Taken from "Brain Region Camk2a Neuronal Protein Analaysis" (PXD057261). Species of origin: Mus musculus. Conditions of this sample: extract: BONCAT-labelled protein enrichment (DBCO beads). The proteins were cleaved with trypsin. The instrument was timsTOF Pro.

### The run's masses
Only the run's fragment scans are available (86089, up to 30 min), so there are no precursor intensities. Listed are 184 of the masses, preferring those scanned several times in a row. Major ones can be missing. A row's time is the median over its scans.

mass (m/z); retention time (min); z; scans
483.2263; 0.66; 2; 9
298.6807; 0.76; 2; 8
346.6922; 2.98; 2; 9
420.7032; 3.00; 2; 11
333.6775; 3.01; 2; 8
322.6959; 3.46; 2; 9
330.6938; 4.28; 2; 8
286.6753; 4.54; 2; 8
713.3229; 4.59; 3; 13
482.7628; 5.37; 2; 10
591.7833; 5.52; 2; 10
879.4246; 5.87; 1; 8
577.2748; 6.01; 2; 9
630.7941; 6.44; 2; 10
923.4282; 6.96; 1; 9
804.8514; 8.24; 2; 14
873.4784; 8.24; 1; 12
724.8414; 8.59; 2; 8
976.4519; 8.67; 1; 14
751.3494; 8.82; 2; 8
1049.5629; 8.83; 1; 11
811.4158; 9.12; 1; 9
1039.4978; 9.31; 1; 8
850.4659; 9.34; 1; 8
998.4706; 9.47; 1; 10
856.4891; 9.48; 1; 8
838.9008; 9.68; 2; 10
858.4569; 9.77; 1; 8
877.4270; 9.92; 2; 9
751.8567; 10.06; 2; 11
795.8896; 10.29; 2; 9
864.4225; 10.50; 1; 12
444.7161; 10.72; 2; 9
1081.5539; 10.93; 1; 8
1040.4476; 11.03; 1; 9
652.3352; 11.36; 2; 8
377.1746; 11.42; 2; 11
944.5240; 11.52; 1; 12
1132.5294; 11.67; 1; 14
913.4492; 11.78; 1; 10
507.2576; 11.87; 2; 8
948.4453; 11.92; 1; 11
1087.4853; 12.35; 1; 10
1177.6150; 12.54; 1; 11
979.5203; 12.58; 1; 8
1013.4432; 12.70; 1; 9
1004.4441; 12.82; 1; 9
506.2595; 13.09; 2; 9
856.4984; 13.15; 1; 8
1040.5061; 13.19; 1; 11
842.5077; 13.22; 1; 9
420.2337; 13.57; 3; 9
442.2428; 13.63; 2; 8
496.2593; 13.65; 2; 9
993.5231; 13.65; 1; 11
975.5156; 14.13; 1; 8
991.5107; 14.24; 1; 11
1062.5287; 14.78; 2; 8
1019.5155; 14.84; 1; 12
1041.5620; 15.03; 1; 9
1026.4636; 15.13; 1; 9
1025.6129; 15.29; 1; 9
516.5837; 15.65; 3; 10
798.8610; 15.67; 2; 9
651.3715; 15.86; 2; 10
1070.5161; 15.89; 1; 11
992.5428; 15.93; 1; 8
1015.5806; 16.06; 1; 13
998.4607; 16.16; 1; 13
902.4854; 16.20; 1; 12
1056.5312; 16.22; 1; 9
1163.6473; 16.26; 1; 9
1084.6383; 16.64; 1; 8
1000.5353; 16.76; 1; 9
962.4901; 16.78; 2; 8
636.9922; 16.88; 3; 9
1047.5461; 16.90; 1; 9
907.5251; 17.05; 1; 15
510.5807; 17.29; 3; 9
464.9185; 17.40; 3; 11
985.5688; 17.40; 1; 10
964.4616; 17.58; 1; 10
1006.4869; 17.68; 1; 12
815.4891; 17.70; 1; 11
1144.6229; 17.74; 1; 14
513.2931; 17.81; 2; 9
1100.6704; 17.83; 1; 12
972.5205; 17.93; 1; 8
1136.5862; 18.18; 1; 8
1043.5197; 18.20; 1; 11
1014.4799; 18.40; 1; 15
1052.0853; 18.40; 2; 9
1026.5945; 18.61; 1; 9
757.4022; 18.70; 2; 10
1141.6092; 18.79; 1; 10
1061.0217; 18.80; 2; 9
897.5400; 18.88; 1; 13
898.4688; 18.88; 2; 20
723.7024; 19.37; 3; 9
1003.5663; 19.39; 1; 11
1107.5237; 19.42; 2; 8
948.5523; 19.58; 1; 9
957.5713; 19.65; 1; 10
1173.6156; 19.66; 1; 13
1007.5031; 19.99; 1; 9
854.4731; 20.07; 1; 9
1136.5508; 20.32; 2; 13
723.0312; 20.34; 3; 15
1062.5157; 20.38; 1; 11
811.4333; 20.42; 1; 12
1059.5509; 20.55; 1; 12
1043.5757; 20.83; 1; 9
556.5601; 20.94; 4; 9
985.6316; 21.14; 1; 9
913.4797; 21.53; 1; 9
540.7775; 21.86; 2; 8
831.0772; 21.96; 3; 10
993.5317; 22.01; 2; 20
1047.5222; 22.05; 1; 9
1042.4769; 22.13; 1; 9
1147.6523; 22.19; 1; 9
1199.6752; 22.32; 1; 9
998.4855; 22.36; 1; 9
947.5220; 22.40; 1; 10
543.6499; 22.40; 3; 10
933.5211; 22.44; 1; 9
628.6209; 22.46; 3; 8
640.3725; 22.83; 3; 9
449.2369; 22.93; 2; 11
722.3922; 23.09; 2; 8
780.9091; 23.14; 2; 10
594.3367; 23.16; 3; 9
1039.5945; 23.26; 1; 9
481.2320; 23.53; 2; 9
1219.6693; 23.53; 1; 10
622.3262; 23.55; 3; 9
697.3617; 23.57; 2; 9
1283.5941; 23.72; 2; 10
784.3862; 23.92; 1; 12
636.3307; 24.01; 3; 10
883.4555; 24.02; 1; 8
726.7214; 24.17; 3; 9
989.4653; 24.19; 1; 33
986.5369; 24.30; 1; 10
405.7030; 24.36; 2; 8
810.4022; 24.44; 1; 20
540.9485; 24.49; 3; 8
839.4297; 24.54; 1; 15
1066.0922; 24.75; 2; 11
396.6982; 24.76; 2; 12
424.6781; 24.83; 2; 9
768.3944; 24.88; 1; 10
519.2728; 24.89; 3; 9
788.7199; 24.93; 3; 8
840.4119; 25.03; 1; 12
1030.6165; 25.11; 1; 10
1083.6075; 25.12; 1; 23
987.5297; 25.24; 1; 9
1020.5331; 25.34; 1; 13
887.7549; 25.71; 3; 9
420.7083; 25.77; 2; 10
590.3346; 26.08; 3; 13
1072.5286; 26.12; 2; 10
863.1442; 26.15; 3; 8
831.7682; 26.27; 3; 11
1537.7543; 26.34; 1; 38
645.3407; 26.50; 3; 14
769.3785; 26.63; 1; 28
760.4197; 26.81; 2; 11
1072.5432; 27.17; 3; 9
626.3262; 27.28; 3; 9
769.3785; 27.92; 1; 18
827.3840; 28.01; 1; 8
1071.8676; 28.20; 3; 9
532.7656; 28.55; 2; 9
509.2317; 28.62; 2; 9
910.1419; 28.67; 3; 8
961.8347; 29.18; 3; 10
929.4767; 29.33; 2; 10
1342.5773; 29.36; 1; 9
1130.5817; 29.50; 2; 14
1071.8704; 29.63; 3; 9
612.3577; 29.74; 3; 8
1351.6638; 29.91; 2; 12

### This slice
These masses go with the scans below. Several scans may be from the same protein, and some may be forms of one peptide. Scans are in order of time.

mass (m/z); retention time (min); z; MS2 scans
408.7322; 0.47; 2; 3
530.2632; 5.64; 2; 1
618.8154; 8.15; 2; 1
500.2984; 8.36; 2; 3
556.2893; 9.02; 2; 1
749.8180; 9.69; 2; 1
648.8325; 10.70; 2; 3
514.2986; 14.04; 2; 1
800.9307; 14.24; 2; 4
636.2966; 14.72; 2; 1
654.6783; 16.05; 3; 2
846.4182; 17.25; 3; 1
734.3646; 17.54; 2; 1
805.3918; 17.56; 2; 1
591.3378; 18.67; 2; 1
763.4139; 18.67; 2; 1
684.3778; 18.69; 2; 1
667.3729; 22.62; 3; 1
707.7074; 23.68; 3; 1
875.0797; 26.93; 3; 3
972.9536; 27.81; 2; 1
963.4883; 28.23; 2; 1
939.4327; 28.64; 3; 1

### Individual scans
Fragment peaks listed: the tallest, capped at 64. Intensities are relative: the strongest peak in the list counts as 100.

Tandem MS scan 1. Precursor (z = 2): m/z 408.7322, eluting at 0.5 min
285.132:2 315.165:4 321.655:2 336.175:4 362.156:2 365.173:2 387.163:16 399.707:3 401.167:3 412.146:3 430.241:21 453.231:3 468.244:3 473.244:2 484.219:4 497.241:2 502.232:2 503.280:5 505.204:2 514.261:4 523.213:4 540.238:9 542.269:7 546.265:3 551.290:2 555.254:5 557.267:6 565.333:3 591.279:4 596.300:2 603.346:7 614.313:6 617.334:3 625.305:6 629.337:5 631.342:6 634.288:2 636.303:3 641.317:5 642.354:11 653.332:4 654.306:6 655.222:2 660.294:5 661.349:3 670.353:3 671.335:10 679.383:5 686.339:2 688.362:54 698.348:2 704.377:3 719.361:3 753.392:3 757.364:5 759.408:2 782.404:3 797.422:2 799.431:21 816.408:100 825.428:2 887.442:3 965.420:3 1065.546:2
Suggested sequence: KGQENLK
Match confidence: confident
Fragment assignments: y6-NH3^2+ = 336.175; y4 = 503.280; b5-NH3 = 540.238; b5 = 557.267; y5-NH3 = 614.313; y5 = 631.342; a6 = 642.354; b6-NH3 = 653.332; b6 = 670.353; y6-NH3 = 671.335; y6 = 688.362
Likely co-fragmented peptide: RDDPASR, 2+, precursor 408.70. Ions: b3 = 387.163; y4 = 430.241; b5 = 555.254; y6 = 660.294

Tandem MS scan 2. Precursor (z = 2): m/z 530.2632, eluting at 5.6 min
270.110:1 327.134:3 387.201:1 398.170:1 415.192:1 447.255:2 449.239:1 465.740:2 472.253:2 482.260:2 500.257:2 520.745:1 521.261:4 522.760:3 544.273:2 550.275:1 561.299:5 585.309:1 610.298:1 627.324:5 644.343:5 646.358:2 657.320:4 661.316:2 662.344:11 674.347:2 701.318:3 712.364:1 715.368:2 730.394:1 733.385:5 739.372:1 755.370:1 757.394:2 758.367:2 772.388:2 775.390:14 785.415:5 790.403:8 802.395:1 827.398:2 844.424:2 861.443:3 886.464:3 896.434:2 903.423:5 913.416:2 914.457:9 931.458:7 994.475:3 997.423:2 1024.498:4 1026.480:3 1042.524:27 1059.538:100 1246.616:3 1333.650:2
Suggested sequence: (-17.03)-QSAGATNGKDK
Match confidence: fairly confident
Fragment assignments: b3 = 270.110; b4 = 327.134; b5 = 398.170; internal-NGKD = 415.192; y4 = 447.255; y10-H2O^2+ = 465.740; prec-H2O^2+ = 521.261; y5-NH3 = 544.273; y5 = 561.299; y6-H2O = 644.343; y6 = 662.344; y7-H2O = 715.368; y7 = 733.385; y8-H2O = 772.388; y8 = 790.403; y9-NH3 = 844.424; y9 = 861.443; b10 = 913.416; y10-NH3 = 931.458

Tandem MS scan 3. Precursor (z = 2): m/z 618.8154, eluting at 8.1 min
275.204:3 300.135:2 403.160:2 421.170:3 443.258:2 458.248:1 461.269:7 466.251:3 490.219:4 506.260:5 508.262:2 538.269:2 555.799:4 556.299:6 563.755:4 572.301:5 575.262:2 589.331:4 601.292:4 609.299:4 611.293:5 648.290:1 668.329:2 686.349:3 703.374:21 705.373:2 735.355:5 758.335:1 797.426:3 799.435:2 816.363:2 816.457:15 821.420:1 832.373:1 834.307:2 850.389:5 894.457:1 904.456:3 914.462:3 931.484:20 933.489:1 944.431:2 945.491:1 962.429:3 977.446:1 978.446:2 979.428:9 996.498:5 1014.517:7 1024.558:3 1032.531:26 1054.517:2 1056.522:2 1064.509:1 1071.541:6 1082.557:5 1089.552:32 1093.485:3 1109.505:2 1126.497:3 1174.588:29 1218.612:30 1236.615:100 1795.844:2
Suggested sequence: FGTDLNQGEKK
Match confidence: confident
Fragment assignments: y2 = 275.204; b4-H2O = 403.160; b4 = 421.170; y4-H2O = 443.258; y4 = 461.269; y8^2+ = 466.251; y9-NH3^2+ = 508.262; y5-NH3 = 572.301; y5 = 589.331; b6 = 648.290; y6-NH3 = 686.349; y6 = 703.374; b7-H2O = 758.335; y7-NH3 = 799.435; b8-NH3 = 816.363; y7 = 816.457; y8-NH3 = 914.462; y8 = 931.484; b9 = 962.429; y9-H2O = 1014.517; y9 = 1032.531; y10-H2O = 1071.541; y10 = 1089.552; prec = 1236.615

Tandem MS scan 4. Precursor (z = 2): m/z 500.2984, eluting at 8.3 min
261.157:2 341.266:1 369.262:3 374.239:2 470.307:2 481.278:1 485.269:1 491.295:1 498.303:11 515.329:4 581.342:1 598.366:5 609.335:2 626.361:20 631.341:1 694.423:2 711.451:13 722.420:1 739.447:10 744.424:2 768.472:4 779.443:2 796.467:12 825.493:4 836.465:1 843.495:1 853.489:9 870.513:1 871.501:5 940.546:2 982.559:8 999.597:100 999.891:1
Suggested sequence: RVIEQLGGK
Match confidence: confident
Fragment assignments: y3 = 261.157; a3 = 341.266; b3 = 369.262; y4 = 374.239; a4 = 470.307; b4-NH3 = 481.278; y5-NH3 = 485.269; prec-H2O^2+ = 491.295; b4 = 498.303; a5 = 598.366; b5-NH3 = 609.335; b5 = 626.361; y6 = 631.341; a6 = 711.451; b6-NH3 = 722.420; b6 = 739.447; y7 = 744.424; a7 = 768.472; b7-NH3 = 779.443; b7 = 796.467; a8 = 825.493; b8-NH3 = 836.465; y8 = 843.495; b8 = 853.489; prec = 999.597

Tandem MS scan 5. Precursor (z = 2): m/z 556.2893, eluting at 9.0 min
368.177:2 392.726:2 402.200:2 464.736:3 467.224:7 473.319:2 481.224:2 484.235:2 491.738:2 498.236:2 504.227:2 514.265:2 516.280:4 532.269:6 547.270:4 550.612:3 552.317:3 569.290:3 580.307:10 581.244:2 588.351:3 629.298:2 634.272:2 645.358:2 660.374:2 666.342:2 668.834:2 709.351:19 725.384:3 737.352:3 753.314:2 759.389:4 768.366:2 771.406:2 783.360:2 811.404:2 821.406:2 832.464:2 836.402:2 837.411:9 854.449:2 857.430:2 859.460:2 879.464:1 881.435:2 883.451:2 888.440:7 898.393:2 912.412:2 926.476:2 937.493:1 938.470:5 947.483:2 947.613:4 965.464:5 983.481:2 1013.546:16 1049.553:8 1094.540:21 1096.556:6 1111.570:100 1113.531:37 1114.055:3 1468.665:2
Suggested sequence: not identified

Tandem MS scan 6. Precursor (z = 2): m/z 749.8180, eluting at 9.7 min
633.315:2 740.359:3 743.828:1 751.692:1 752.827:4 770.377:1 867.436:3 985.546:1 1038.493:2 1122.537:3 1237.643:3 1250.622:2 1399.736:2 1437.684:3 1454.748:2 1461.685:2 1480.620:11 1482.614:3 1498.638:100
Suggested sequence: C(+39.99)TSEGNPHELESR
Match confidence: doubtful
Fragment assignments: y5 = 633.315; y6 = 770.377; y7 = 867.436; y9 = 1038.493

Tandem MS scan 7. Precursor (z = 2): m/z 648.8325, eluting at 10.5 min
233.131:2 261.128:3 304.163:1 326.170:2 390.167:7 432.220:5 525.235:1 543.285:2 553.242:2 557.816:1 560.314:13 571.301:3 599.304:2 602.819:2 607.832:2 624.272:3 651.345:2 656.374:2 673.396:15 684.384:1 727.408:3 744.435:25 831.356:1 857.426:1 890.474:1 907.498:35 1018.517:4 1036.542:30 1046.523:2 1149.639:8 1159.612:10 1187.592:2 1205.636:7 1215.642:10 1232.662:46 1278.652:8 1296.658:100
Suggested sequence: M(+15.99)LEYALKQER
Match confidence: confident
Fragment assignments: a2 = 233.131; b2 = 261.128; y2 = 304.163; b3-CH4SO = 326.170; b3 = 390.167; y3 = 432.220; a4 = 525.235; y4-NH3 = 543.285; b4 = 553.242; y4 = 560.314; b5 = 624.272; y5-NH3 = 656.374; y5 = 673.396; y6-NH3 = 727.408; y6 = 744.435; y7-NH3 = 890.474; y7 = 907.498; y8-H2O = 1018.517; y8 = 1036.542; y9 = 1149.639; prec = 1296.658

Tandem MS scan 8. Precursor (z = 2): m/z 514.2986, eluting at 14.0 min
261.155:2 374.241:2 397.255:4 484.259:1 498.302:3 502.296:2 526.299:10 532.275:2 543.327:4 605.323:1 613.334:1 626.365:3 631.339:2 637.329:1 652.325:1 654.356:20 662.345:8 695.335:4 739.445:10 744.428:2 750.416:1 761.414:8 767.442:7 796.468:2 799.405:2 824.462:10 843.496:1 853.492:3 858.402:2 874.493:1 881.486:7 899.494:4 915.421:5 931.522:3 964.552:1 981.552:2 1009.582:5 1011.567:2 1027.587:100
Relative to scan 4, the neutral mass is about 28.00 Da heavier. Recurring here: that scan's y3, y4, y6, y7 and y8. Moved by the same mass: that scan's b3 to 397.255, b4 to 526.299, b5 to 654.356, b6 to 767.442, b7 to 824.462.
Suggested sequence: (+27.99)-RVIEQLGGK
Match confidence: fairly confident
Fragment assignments: y3 = 261.155; y4 = 374.241; b3 = 397.255; a4 = 498.302; y5 = 502.296; b4 = 526.299; y6-H2O = 613.334; a5 = 626.365; y6 = 631.339; b5-NH3 = 637.329; b5 = 654.356; a6 = 739.445; y7 = 744.428; b6-NH3 = 750.416; b6 = 767.442; a7 = 796.468; b7 = 824.462; y8 = 843.496; a8 = 853.492; b8 = 881.486; prec = 1027.587

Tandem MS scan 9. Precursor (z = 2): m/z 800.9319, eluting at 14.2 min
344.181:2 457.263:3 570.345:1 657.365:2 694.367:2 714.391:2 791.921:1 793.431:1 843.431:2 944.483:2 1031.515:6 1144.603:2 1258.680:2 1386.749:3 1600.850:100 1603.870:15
Suggested sequence: TLELISTEGERQPK
Match confidence: confident
Fragment assignments: b3 = 344.181; b4 = 457.263; b5 = 570.345; y5 = 657.365; y6 = 714.391; prec-H2O^2+ = 791.921; y7 = 843.431; b9 = 944.483; y9 = 1031.515; y10 = 1144.603; y12 = 1386.749; prec = 1600.850

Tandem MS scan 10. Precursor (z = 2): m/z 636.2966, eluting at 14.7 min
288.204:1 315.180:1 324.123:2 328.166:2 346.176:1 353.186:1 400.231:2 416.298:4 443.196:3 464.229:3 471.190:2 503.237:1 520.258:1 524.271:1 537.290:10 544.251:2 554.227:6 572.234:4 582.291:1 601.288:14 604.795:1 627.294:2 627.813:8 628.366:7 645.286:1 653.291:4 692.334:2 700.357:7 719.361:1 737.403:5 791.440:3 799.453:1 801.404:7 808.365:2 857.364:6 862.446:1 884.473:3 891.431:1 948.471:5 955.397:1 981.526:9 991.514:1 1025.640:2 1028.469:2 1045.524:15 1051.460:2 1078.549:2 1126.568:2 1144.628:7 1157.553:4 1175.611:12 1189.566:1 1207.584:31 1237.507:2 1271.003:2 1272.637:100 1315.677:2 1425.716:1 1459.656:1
Suggested sequence: (-17.03)-QDPFTVHM(+15.99)AAR
Match confidence: confident
Fragment assignments: b3 = 324.123; internal-PFT-H2O = 328.166; internal-PFT = 346.176; y4-CH4SO = 400.231; a4 = 443.196; y4 = 464.229; b4 = 471.190; y5-CH4SO = 537.290; b5-H2O = 554.227; b5 = 572.234; y5 = 601.288; prec-H2O^2+ = 627.294; b6-H2O = 653.291; y6 = 700.357; y7-CH4SO = 737.403; y7 = 801.404; b7 = 808.365; y8-CH4SO = 884.473; y8 = 948.471; b8 = 955.397; y9-CH4SO = 981.526; y9 = 1045.524

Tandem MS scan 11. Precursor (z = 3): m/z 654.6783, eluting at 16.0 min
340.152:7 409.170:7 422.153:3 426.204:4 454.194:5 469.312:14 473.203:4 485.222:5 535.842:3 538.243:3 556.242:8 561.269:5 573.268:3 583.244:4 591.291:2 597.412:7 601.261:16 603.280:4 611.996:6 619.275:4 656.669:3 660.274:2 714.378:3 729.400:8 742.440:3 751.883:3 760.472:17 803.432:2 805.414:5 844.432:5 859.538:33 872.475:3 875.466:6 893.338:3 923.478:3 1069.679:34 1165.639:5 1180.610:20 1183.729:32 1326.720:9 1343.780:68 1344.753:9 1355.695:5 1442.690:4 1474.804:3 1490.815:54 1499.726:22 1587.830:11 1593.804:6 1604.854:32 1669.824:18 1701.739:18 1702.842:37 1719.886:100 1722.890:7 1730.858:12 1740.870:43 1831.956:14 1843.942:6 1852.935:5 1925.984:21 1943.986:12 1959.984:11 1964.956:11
Suggested sequence: ELDNFC(+57.02)NPIVYKPKPK
Match confidence: confident
Fragment assignments: b3-H2O = 340.152; b4-H2O = 454.194; y4 = 469.312; y5 = 597.412; b5-H2O = 601.261; b5 = 619.275; y6 = 760.472; y7 = 859.538; b7 = 893.338; y9 = 1069.679; y10 = 1183.729; y11-NH3 = 1326.720; y12 = 1490.815; y13-NH3 = 1587.830; y13 = 1604.854; y14-NH3 = 1702.842; y14 = 1719.886

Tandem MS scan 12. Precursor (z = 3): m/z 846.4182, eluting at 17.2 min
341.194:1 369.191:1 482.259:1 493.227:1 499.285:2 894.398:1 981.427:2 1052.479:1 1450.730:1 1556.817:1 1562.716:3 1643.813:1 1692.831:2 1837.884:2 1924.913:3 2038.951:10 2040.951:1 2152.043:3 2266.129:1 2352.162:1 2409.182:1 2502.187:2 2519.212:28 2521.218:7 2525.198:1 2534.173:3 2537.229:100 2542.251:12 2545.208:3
Suggested sequence: QGSLINSFKPSGPTAASC(+57.02)QLSSGDK
Match confidence: fairly confident
Fragment assignments: b5-NH3 = 482.259; y5 = 493.227; b5 = 499.285; y8 = 894.398; y9 = 981.427; y10 = 1052.479; b16 = 1556.817; y16 = 1562.716; y18 = 1837.884; y19 = 1924.913; y20 = 2038.951; y21 = 2152.043; y23 = 2352.162; y24 = 2409.182; prec = 2537.229

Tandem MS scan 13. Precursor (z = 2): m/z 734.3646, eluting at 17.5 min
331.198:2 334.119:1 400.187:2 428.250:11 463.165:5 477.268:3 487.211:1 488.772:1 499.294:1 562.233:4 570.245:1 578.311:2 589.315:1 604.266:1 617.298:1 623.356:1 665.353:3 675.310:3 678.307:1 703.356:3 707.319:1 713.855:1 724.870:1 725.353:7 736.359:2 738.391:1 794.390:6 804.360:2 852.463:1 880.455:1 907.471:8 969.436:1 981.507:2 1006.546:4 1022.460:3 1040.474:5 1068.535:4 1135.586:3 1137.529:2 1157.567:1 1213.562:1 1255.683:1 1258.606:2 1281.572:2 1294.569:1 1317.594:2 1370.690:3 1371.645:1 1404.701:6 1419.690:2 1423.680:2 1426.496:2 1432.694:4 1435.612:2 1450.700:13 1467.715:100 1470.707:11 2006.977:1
Suggested sequence: PGSGTSTFSFAPPSK
Match confidence: fairly confident
Fragment assignments: y3 = 331.198; b5 = 400.187; y4 = 428.250; b6 = 487.211; y5 = 499.294; b7-H2O = 570.245; prec-H2O^2+ = 725.353; b9-H2O = 804.360; y8 = 880.455; b10 = 969.436; y9 = 981.507; b11-H2O = 1022.460; b11 = 1040.474; y10 = 1068.535; b12 = 1137.529; prec = 1467.715

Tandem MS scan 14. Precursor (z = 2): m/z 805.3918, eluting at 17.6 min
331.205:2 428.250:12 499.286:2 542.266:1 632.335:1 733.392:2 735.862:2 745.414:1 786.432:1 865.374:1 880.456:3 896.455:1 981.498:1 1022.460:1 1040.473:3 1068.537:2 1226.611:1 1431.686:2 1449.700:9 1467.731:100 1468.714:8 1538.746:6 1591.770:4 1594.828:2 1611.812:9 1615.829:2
Against scan 13, the neutral mass is about 142.05 Da heavier. The peaks in common include scan 13's y4, y5, y8, y9 and y10.
Suggested sequence: AAPGSGTSTFSFAPPSK
Match confidence: confident
Fragment assignments: y4 = 428.250; y5 = 499.286; b7 = 542.266; y7 = 733.392; y8 = 880.456; y9 = 981.498; y10 = 1068.537; y12 = 1226.611; y15-H2O = 1449.700; y15 = 1467.731; y16 = 1538.746

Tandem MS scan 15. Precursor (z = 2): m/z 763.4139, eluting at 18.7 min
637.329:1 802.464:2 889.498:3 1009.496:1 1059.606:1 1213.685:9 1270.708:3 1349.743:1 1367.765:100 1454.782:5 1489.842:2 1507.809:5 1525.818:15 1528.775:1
Suggested sequence: ASPGPGGLSGGESLLVK
Match confidence: fairly confident
Fragment assignments: b8 = 637.329; y8 = 802.464; y9 = 889.498; y11 = 1059.606; y13 = 1213.685; y14 = 1270.708; y15-H2O = 1349.743; y15 = 1367.765; y16 = 1454.782; prec = 1525.818

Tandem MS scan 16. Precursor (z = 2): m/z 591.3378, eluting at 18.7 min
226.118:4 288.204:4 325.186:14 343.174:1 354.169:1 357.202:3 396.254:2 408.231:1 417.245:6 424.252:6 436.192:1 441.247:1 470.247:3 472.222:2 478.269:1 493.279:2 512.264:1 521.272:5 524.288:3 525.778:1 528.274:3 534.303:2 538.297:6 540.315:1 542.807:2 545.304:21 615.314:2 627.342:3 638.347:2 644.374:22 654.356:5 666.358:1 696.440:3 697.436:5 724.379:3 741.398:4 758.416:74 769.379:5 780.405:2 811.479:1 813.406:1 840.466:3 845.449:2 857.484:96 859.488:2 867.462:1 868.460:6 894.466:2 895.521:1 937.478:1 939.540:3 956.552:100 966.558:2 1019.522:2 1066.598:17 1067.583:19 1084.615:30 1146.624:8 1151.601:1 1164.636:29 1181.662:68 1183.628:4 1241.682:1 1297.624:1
Suggested sequence: PQVVNVQELR
Match confidence: confident
Fragment assignments: b2 = 226.118; y2 = 288.204; b3 = 325.186; y3 = 417.245; b4 = 424.252; internal-QVVN = 441.247; b5-NH3 = 521.272; y4-NH3 = 528.274; b5 = 538.297; y9^2+ = 542.807; y4 = 545.304; y5-NH3 = 627.342; y5 = 644.374; y6 = 758.416; y7-NH3 = 840.466; y7 = 857.484; b8 = 894.466; y8 = 956.552; y9-H2O = 1066.598; y9-NH3 = 1067.583; y9 = 1084.615; prec = 1181.662

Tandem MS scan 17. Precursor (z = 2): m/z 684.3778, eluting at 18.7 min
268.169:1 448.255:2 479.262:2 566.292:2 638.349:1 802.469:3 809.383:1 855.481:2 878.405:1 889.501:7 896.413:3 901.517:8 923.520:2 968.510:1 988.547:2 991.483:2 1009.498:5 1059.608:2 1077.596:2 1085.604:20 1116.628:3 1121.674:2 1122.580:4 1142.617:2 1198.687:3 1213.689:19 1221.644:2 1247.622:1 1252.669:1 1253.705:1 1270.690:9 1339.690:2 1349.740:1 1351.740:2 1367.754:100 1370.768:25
Compared with scan 15, this peptide measures about 158.07 Da lighter. Recurring here: that scan's y8, y9, y11 and y13. Shifted by that mass: scan 15's b8 to 479.262 (b6 here).
Suggested sequence: PGPGGLSGGESLLVK
Match confidence: confident
Fragment assignments: b6 = 479.262; b7 = 566.292; y8 = 802.469; b10 = 809.383; b11-H2O = 878.405; y9 = 889.501; b11 = 896.413; b12-H2O = 991.483; b12 = 1009.498; y11 = 1059.608; y12 = 1116.628; b13 = 1122.580; y13 = 1213.689; b14 = 1221.644; prec = 1367.754

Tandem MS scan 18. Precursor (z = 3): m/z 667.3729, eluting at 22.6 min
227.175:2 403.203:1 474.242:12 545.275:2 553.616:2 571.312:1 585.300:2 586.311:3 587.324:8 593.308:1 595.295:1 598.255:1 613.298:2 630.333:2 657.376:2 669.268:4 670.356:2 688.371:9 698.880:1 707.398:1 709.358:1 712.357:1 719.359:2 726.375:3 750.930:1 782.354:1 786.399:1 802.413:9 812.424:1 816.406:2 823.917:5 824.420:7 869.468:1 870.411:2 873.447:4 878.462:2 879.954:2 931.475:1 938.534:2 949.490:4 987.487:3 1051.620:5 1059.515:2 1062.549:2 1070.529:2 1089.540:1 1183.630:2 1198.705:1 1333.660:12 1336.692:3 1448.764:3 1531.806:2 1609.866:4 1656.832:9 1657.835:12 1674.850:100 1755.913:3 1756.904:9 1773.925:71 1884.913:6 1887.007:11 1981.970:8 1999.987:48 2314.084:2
Suggested sequence: LIVPERETLFNTLANNR
Match confidence: confident
Fragment assignments: b2 = 227.175; y3 = 403.203; y4 = 474.242; y5 = 587.324; internal-PERET = 613.298; y6-H2O = 670.356; y6 = 688.371; b12-NH3^2+ = 698.880; b12^2+ = 707.398; internal-PERETL = 726.375; y7 = 802.413; y15-H2O^2+ = 878.462; y8-H2O = 931.475; b8 = 938.534; y8 = 949.490; b9 = 1051.620; y9 = 1062.549; b10 = 1198.705; y12 = 1448.764; y14-H2O = 1656.832; y14-NH3 = 1657.835; y14 = 1674.850; y15-H2O = 1755.913; y15-NH3 = 1756.904; y15 = 1773.925; y16 = 1887.007

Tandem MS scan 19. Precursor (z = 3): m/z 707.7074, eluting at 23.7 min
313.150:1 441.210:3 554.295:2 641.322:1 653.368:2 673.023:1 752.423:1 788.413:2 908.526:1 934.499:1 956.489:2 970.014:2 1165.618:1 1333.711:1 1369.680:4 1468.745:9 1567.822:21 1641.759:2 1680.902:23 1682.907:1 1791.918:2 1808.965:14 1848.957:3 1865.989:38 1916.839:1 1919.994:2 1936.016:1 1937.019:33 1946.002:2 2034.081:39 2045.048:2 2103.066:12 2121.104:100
Suggested sequence: SPAGQLVVRPC(+57.02)PAFFYGVR
Match confidence: confident
Fragment assignments: b4 = 313.150; b5 = 441.210; b6 = 554.295; b7 = 653.368; b8 = 752.423; y6 = 788.413; b9 = 908.526; y8 = 956.489; b11 = 1165.618; b13 = 1333.711; y11 = 1369.680; y12 = 1468.745; y13 = 1567.822; y14 = 1680.902; y15-NH3 = 1791.918; y15 = 1808.965; y16-NH3 = 1848.957; y16 = 1865.989; y17-NH3 = 1919.994; y17 = 1937.019; y18 = 2034.081; prec = 2121.104

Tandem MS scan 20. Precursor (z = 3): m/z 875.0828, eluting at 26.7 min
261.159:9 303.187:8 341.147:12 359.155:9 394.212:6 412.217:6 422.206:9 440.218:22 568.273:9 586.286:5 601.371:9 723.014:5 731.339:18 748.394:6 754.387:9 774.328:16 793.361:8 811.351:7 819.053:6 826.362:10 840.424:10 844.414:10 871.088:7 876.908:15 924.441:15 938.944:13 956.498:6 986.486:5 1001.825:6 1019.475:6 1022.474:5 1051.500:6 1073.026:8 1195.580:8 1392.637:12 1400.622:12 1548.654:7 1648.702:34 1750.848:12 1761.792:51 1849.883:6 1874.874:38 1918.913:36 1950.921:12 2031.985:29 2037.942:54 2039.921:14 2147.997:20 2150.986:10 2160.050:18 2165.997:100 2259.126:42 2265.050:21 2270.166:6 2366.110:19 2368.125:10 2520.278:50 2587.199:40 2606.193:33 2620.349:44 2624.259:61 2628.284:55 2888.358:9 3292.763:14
Suggested sequence: EQTVQYILTM(+15.99)VDDM(+15.99)LQENHQR
Match confidence: fairly confident
Fragment assignments: b3-H2O = 341.147; b3 = 359.155; b4-H2O = 440.218; b5-H2O = 568.273; b5 = 586.286; b6-H2O = 731.339; y12^2+ = 774.328; y6-H2O = 793.361; b7-H2O = 844.414; y16^2+ = 1019.475; y11 = 1400.622; y13 = 1648.702; y14 = 1761.792; y15 = 1874.874; y16 = 2037.942; y17-H2O = 2147.997; y17 = 2165.997; y18 = 2265.050; y19 = 2366.110

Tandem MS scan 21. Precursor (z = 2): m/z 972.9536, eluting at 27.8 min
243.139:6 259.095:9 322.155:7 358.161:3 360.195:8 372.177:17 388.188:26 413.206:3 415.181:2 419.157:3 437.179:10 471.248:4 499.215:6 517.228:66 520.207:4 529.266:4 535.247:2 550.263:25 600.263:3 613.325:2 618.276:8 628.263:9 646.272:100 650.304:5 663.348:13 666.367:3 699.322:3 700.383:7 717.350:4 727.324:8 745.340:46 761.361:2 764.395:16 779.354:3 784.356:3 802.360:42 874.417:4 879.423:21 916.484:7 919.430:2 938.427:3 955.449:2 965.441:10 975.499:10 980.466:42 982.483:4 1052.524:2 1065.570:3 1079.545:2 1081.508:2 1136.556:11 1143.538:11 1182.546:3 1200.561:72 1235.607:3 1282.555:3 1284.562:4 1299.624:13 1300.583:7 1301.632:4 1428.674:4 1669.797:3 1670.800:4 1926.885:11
Suggested sequence: (-17.03)-QYLEEVGYTDTILDM(+15.99)R
Match confidence: confident
Fragment assignments: y2 = 322.155; internal-EEV = 358.161; a3 = 360.195; internal-LEE = 372.177; b3 = 388.188; internal-EEVG = 415.181; y3 = 437.179; internal-LEEV = 471.248; b4-H2O = 499.215; b4 = 517.228; y4 = 550.263; a5 = 618.276; b5-H2O = 628.263; b5 = 646.272; y11^2+ = 650.304; y5 = 663.348; a6 = 717.350; b6-H2O = 727.324; b6 = 745.340; y6 = 764.395; y13^2+ = 779.354; b7-H2O = 784.356; b7 = 802.360; y7 = 879.423; b8 = 965.441; y8 = 980.466; y10-CH4SO = 1136.556; y9 = 1143.538; y10-H2O = 1182.546; y10 = 1200.561; b11 = 1282.555; y11 = 1299.624; y12 = 1428.674; y14 = 1670.800

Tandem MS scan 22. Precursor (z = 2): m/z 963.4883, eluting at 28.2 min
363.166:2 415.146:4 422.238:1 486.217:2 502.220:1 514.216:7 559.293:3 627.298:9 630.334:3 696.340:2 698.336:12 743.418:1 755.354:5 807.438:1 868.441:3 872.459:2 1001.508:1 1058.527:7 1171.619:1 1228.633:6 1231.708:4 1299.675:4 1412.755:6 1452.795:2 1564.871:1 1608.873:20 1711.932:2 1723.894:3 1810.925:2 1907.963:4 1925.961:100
Suggested sequence: DSDPVLAGIGEEIAHFQK
Match confidence: confident
Fragment assignments: b4 = 415.146; y3 = 422.238; a5 = 486.217; b5 = 514.216; y4 = 559.293; b6 = 627.298; y5 = 630.334; b7 = 698.336; y6 = 743.418; b8 = 755.354; b9 = 868.441; y7 = 872.459; y8 = 1001.508; y9 = 1058.527; y10 = 1171.619; y11 = 1228.633; y12 = 1299.675; y13 = 1412.755; y15 = 1608.873; y16 = 1723.894; y17 = 1810.925; prec = 1925.961

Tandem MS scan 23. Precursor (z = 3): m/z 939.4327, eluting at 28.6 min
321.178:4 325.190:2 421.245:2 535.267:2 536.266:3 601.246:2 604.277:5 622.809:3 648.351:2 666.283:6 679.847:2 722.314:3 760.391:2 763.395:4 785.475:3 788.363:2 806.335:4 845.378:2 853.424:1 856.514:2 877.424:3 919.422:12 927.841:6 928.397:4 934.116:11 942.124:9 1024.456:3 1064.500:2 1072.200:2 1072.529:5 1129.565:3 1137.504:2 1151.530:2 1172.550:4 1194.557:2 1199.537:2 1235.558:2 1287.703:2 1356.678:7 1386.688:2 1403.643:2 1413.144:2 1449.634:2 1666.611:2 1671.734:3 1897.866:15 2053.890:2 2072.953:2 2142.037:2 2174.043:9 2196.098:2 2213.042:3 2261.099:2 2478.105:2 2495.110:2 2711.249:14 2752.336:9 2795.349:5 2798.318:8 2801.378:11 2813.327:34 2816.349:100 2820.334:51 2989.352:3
Suggested sequence: LM(+15.99)SANASDLPLNIEC(+57.02)FM(+15.99)NDLDVSSK
Match confidence: confident
Fragment assignments: y3 = 321.178; y5 = 535.267; b6 = 604.277; y6 = 648.351; y11^2+ = 666.283; y7 = 763.395; b8 = 806.335; y8 = 877.424; b9 = 919.422; y9 = 1024.456; b11 = 1129.565; y21^2+ = 1199.537; b13 = 1356.678; y16 = 1897.866; b18 = 2053.890; y19 = 2213.042; b22-H2O = 2478.105

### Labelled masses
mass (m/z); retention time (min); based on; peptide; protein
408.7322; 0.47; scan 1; KGQENLK; Strn4 (or a close relative)
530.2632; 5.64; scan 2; (-17.03)-QSAGATNGKDK; Pcp4
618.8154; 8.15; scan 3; FGTDLNQGEKK; Strn4
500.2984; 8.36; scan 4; RVIEQLGGK; Atp6v1h
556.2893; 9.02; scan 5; not assigned; -
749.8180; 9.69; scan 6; C(+39.99)TSEGNPHELESR (only a guess); Strn4, if the peptide is right
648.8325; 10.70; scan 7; M(+15.99)LEYALKQER; Strn4 (or a close relative)
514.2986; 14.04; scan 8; (+27.99)-RVIEQLGGK; Atp6v1h
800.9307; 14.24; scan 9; TLELISTEGERQPK; Nup214
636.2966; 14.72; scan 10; (-17.03)-QDPFTVHM(+15.99)AAR; Atp6v1h
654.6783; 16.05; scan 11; ELDNFC(+57.02)NPIVYKPKPK; Hspa4l
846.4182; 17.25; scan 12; QGSLINSFKPSGPTAASC(+57.02)QLSSGDK; Nup214
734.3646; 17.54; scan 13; PGSGTSTFSFAPPSK; Nup214
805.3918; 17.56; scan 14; AAPGSGTSTFSFAPPSK; Nup214
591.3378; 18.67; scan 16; PQVVNVQELR; Nup214
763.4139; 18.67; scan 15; ASPGPGGLSGGESLLVK; Strn4
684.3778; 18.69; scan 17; PGPGGLSGGESLLVK; Strn4
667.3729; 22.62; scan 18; LIVPERETLFNTLANNR; Nup214
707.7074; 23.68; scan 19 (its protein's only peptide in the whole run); SPAGQLVVRPC(+57.02)PAFFYGVR; Crhr1 (rests on one peptide)
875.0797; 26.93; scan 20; EQTVQYILTM(+15.99)VDDM(+15.99)LQENHQR; Atp6v1h
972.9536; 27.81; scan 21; (-17.03)-QYLEEVGYTDTILDM(+15.99)R; Strn4
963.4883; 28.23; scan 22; DSDPVLAGIGEEIAHFQK; Nup214
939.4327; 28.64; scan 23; LM(+15.99)SANASDLPLNIEC(+57.02)FM(+15.99)NDLDVSSK; Hspa4l

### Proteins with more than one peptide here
- Scans 1, 3, 7, 15, 17 and 21: 6 peptides of Striatin-4 (Strn4, P58404). These scans cover residues 105-111, 120-129, 137-147, 180-195 and 222-238 of its 760 residues. 2 of the peptides could also come from a close relative. Scan 6 may belong here too.
- Scans 4, 8, 10 and 20: 3 peptides of V-type proton ATPase subunit H (Atp6v1h, Q8BVE3). These scans cover residues 87-107, 133-143 and 426-434 of its 483 residues.
- Scans 9, 12, 13, 14, 16, 18 and 22: 7 peptides of Nuclear pore complex protein Nup214 (Nup214, Q80U93). These scans cover residues 416-429, 509-525, 692-709, 843-859, 1126-1135 and 1171-1195 of its 2085 residues.
- Scans 11 and 23: 2 peptides of Heat shock 70 kDa protein 4L (Hspa4l, P48722). These scans cover residues 276-300 and 777-792 of its 838 residues.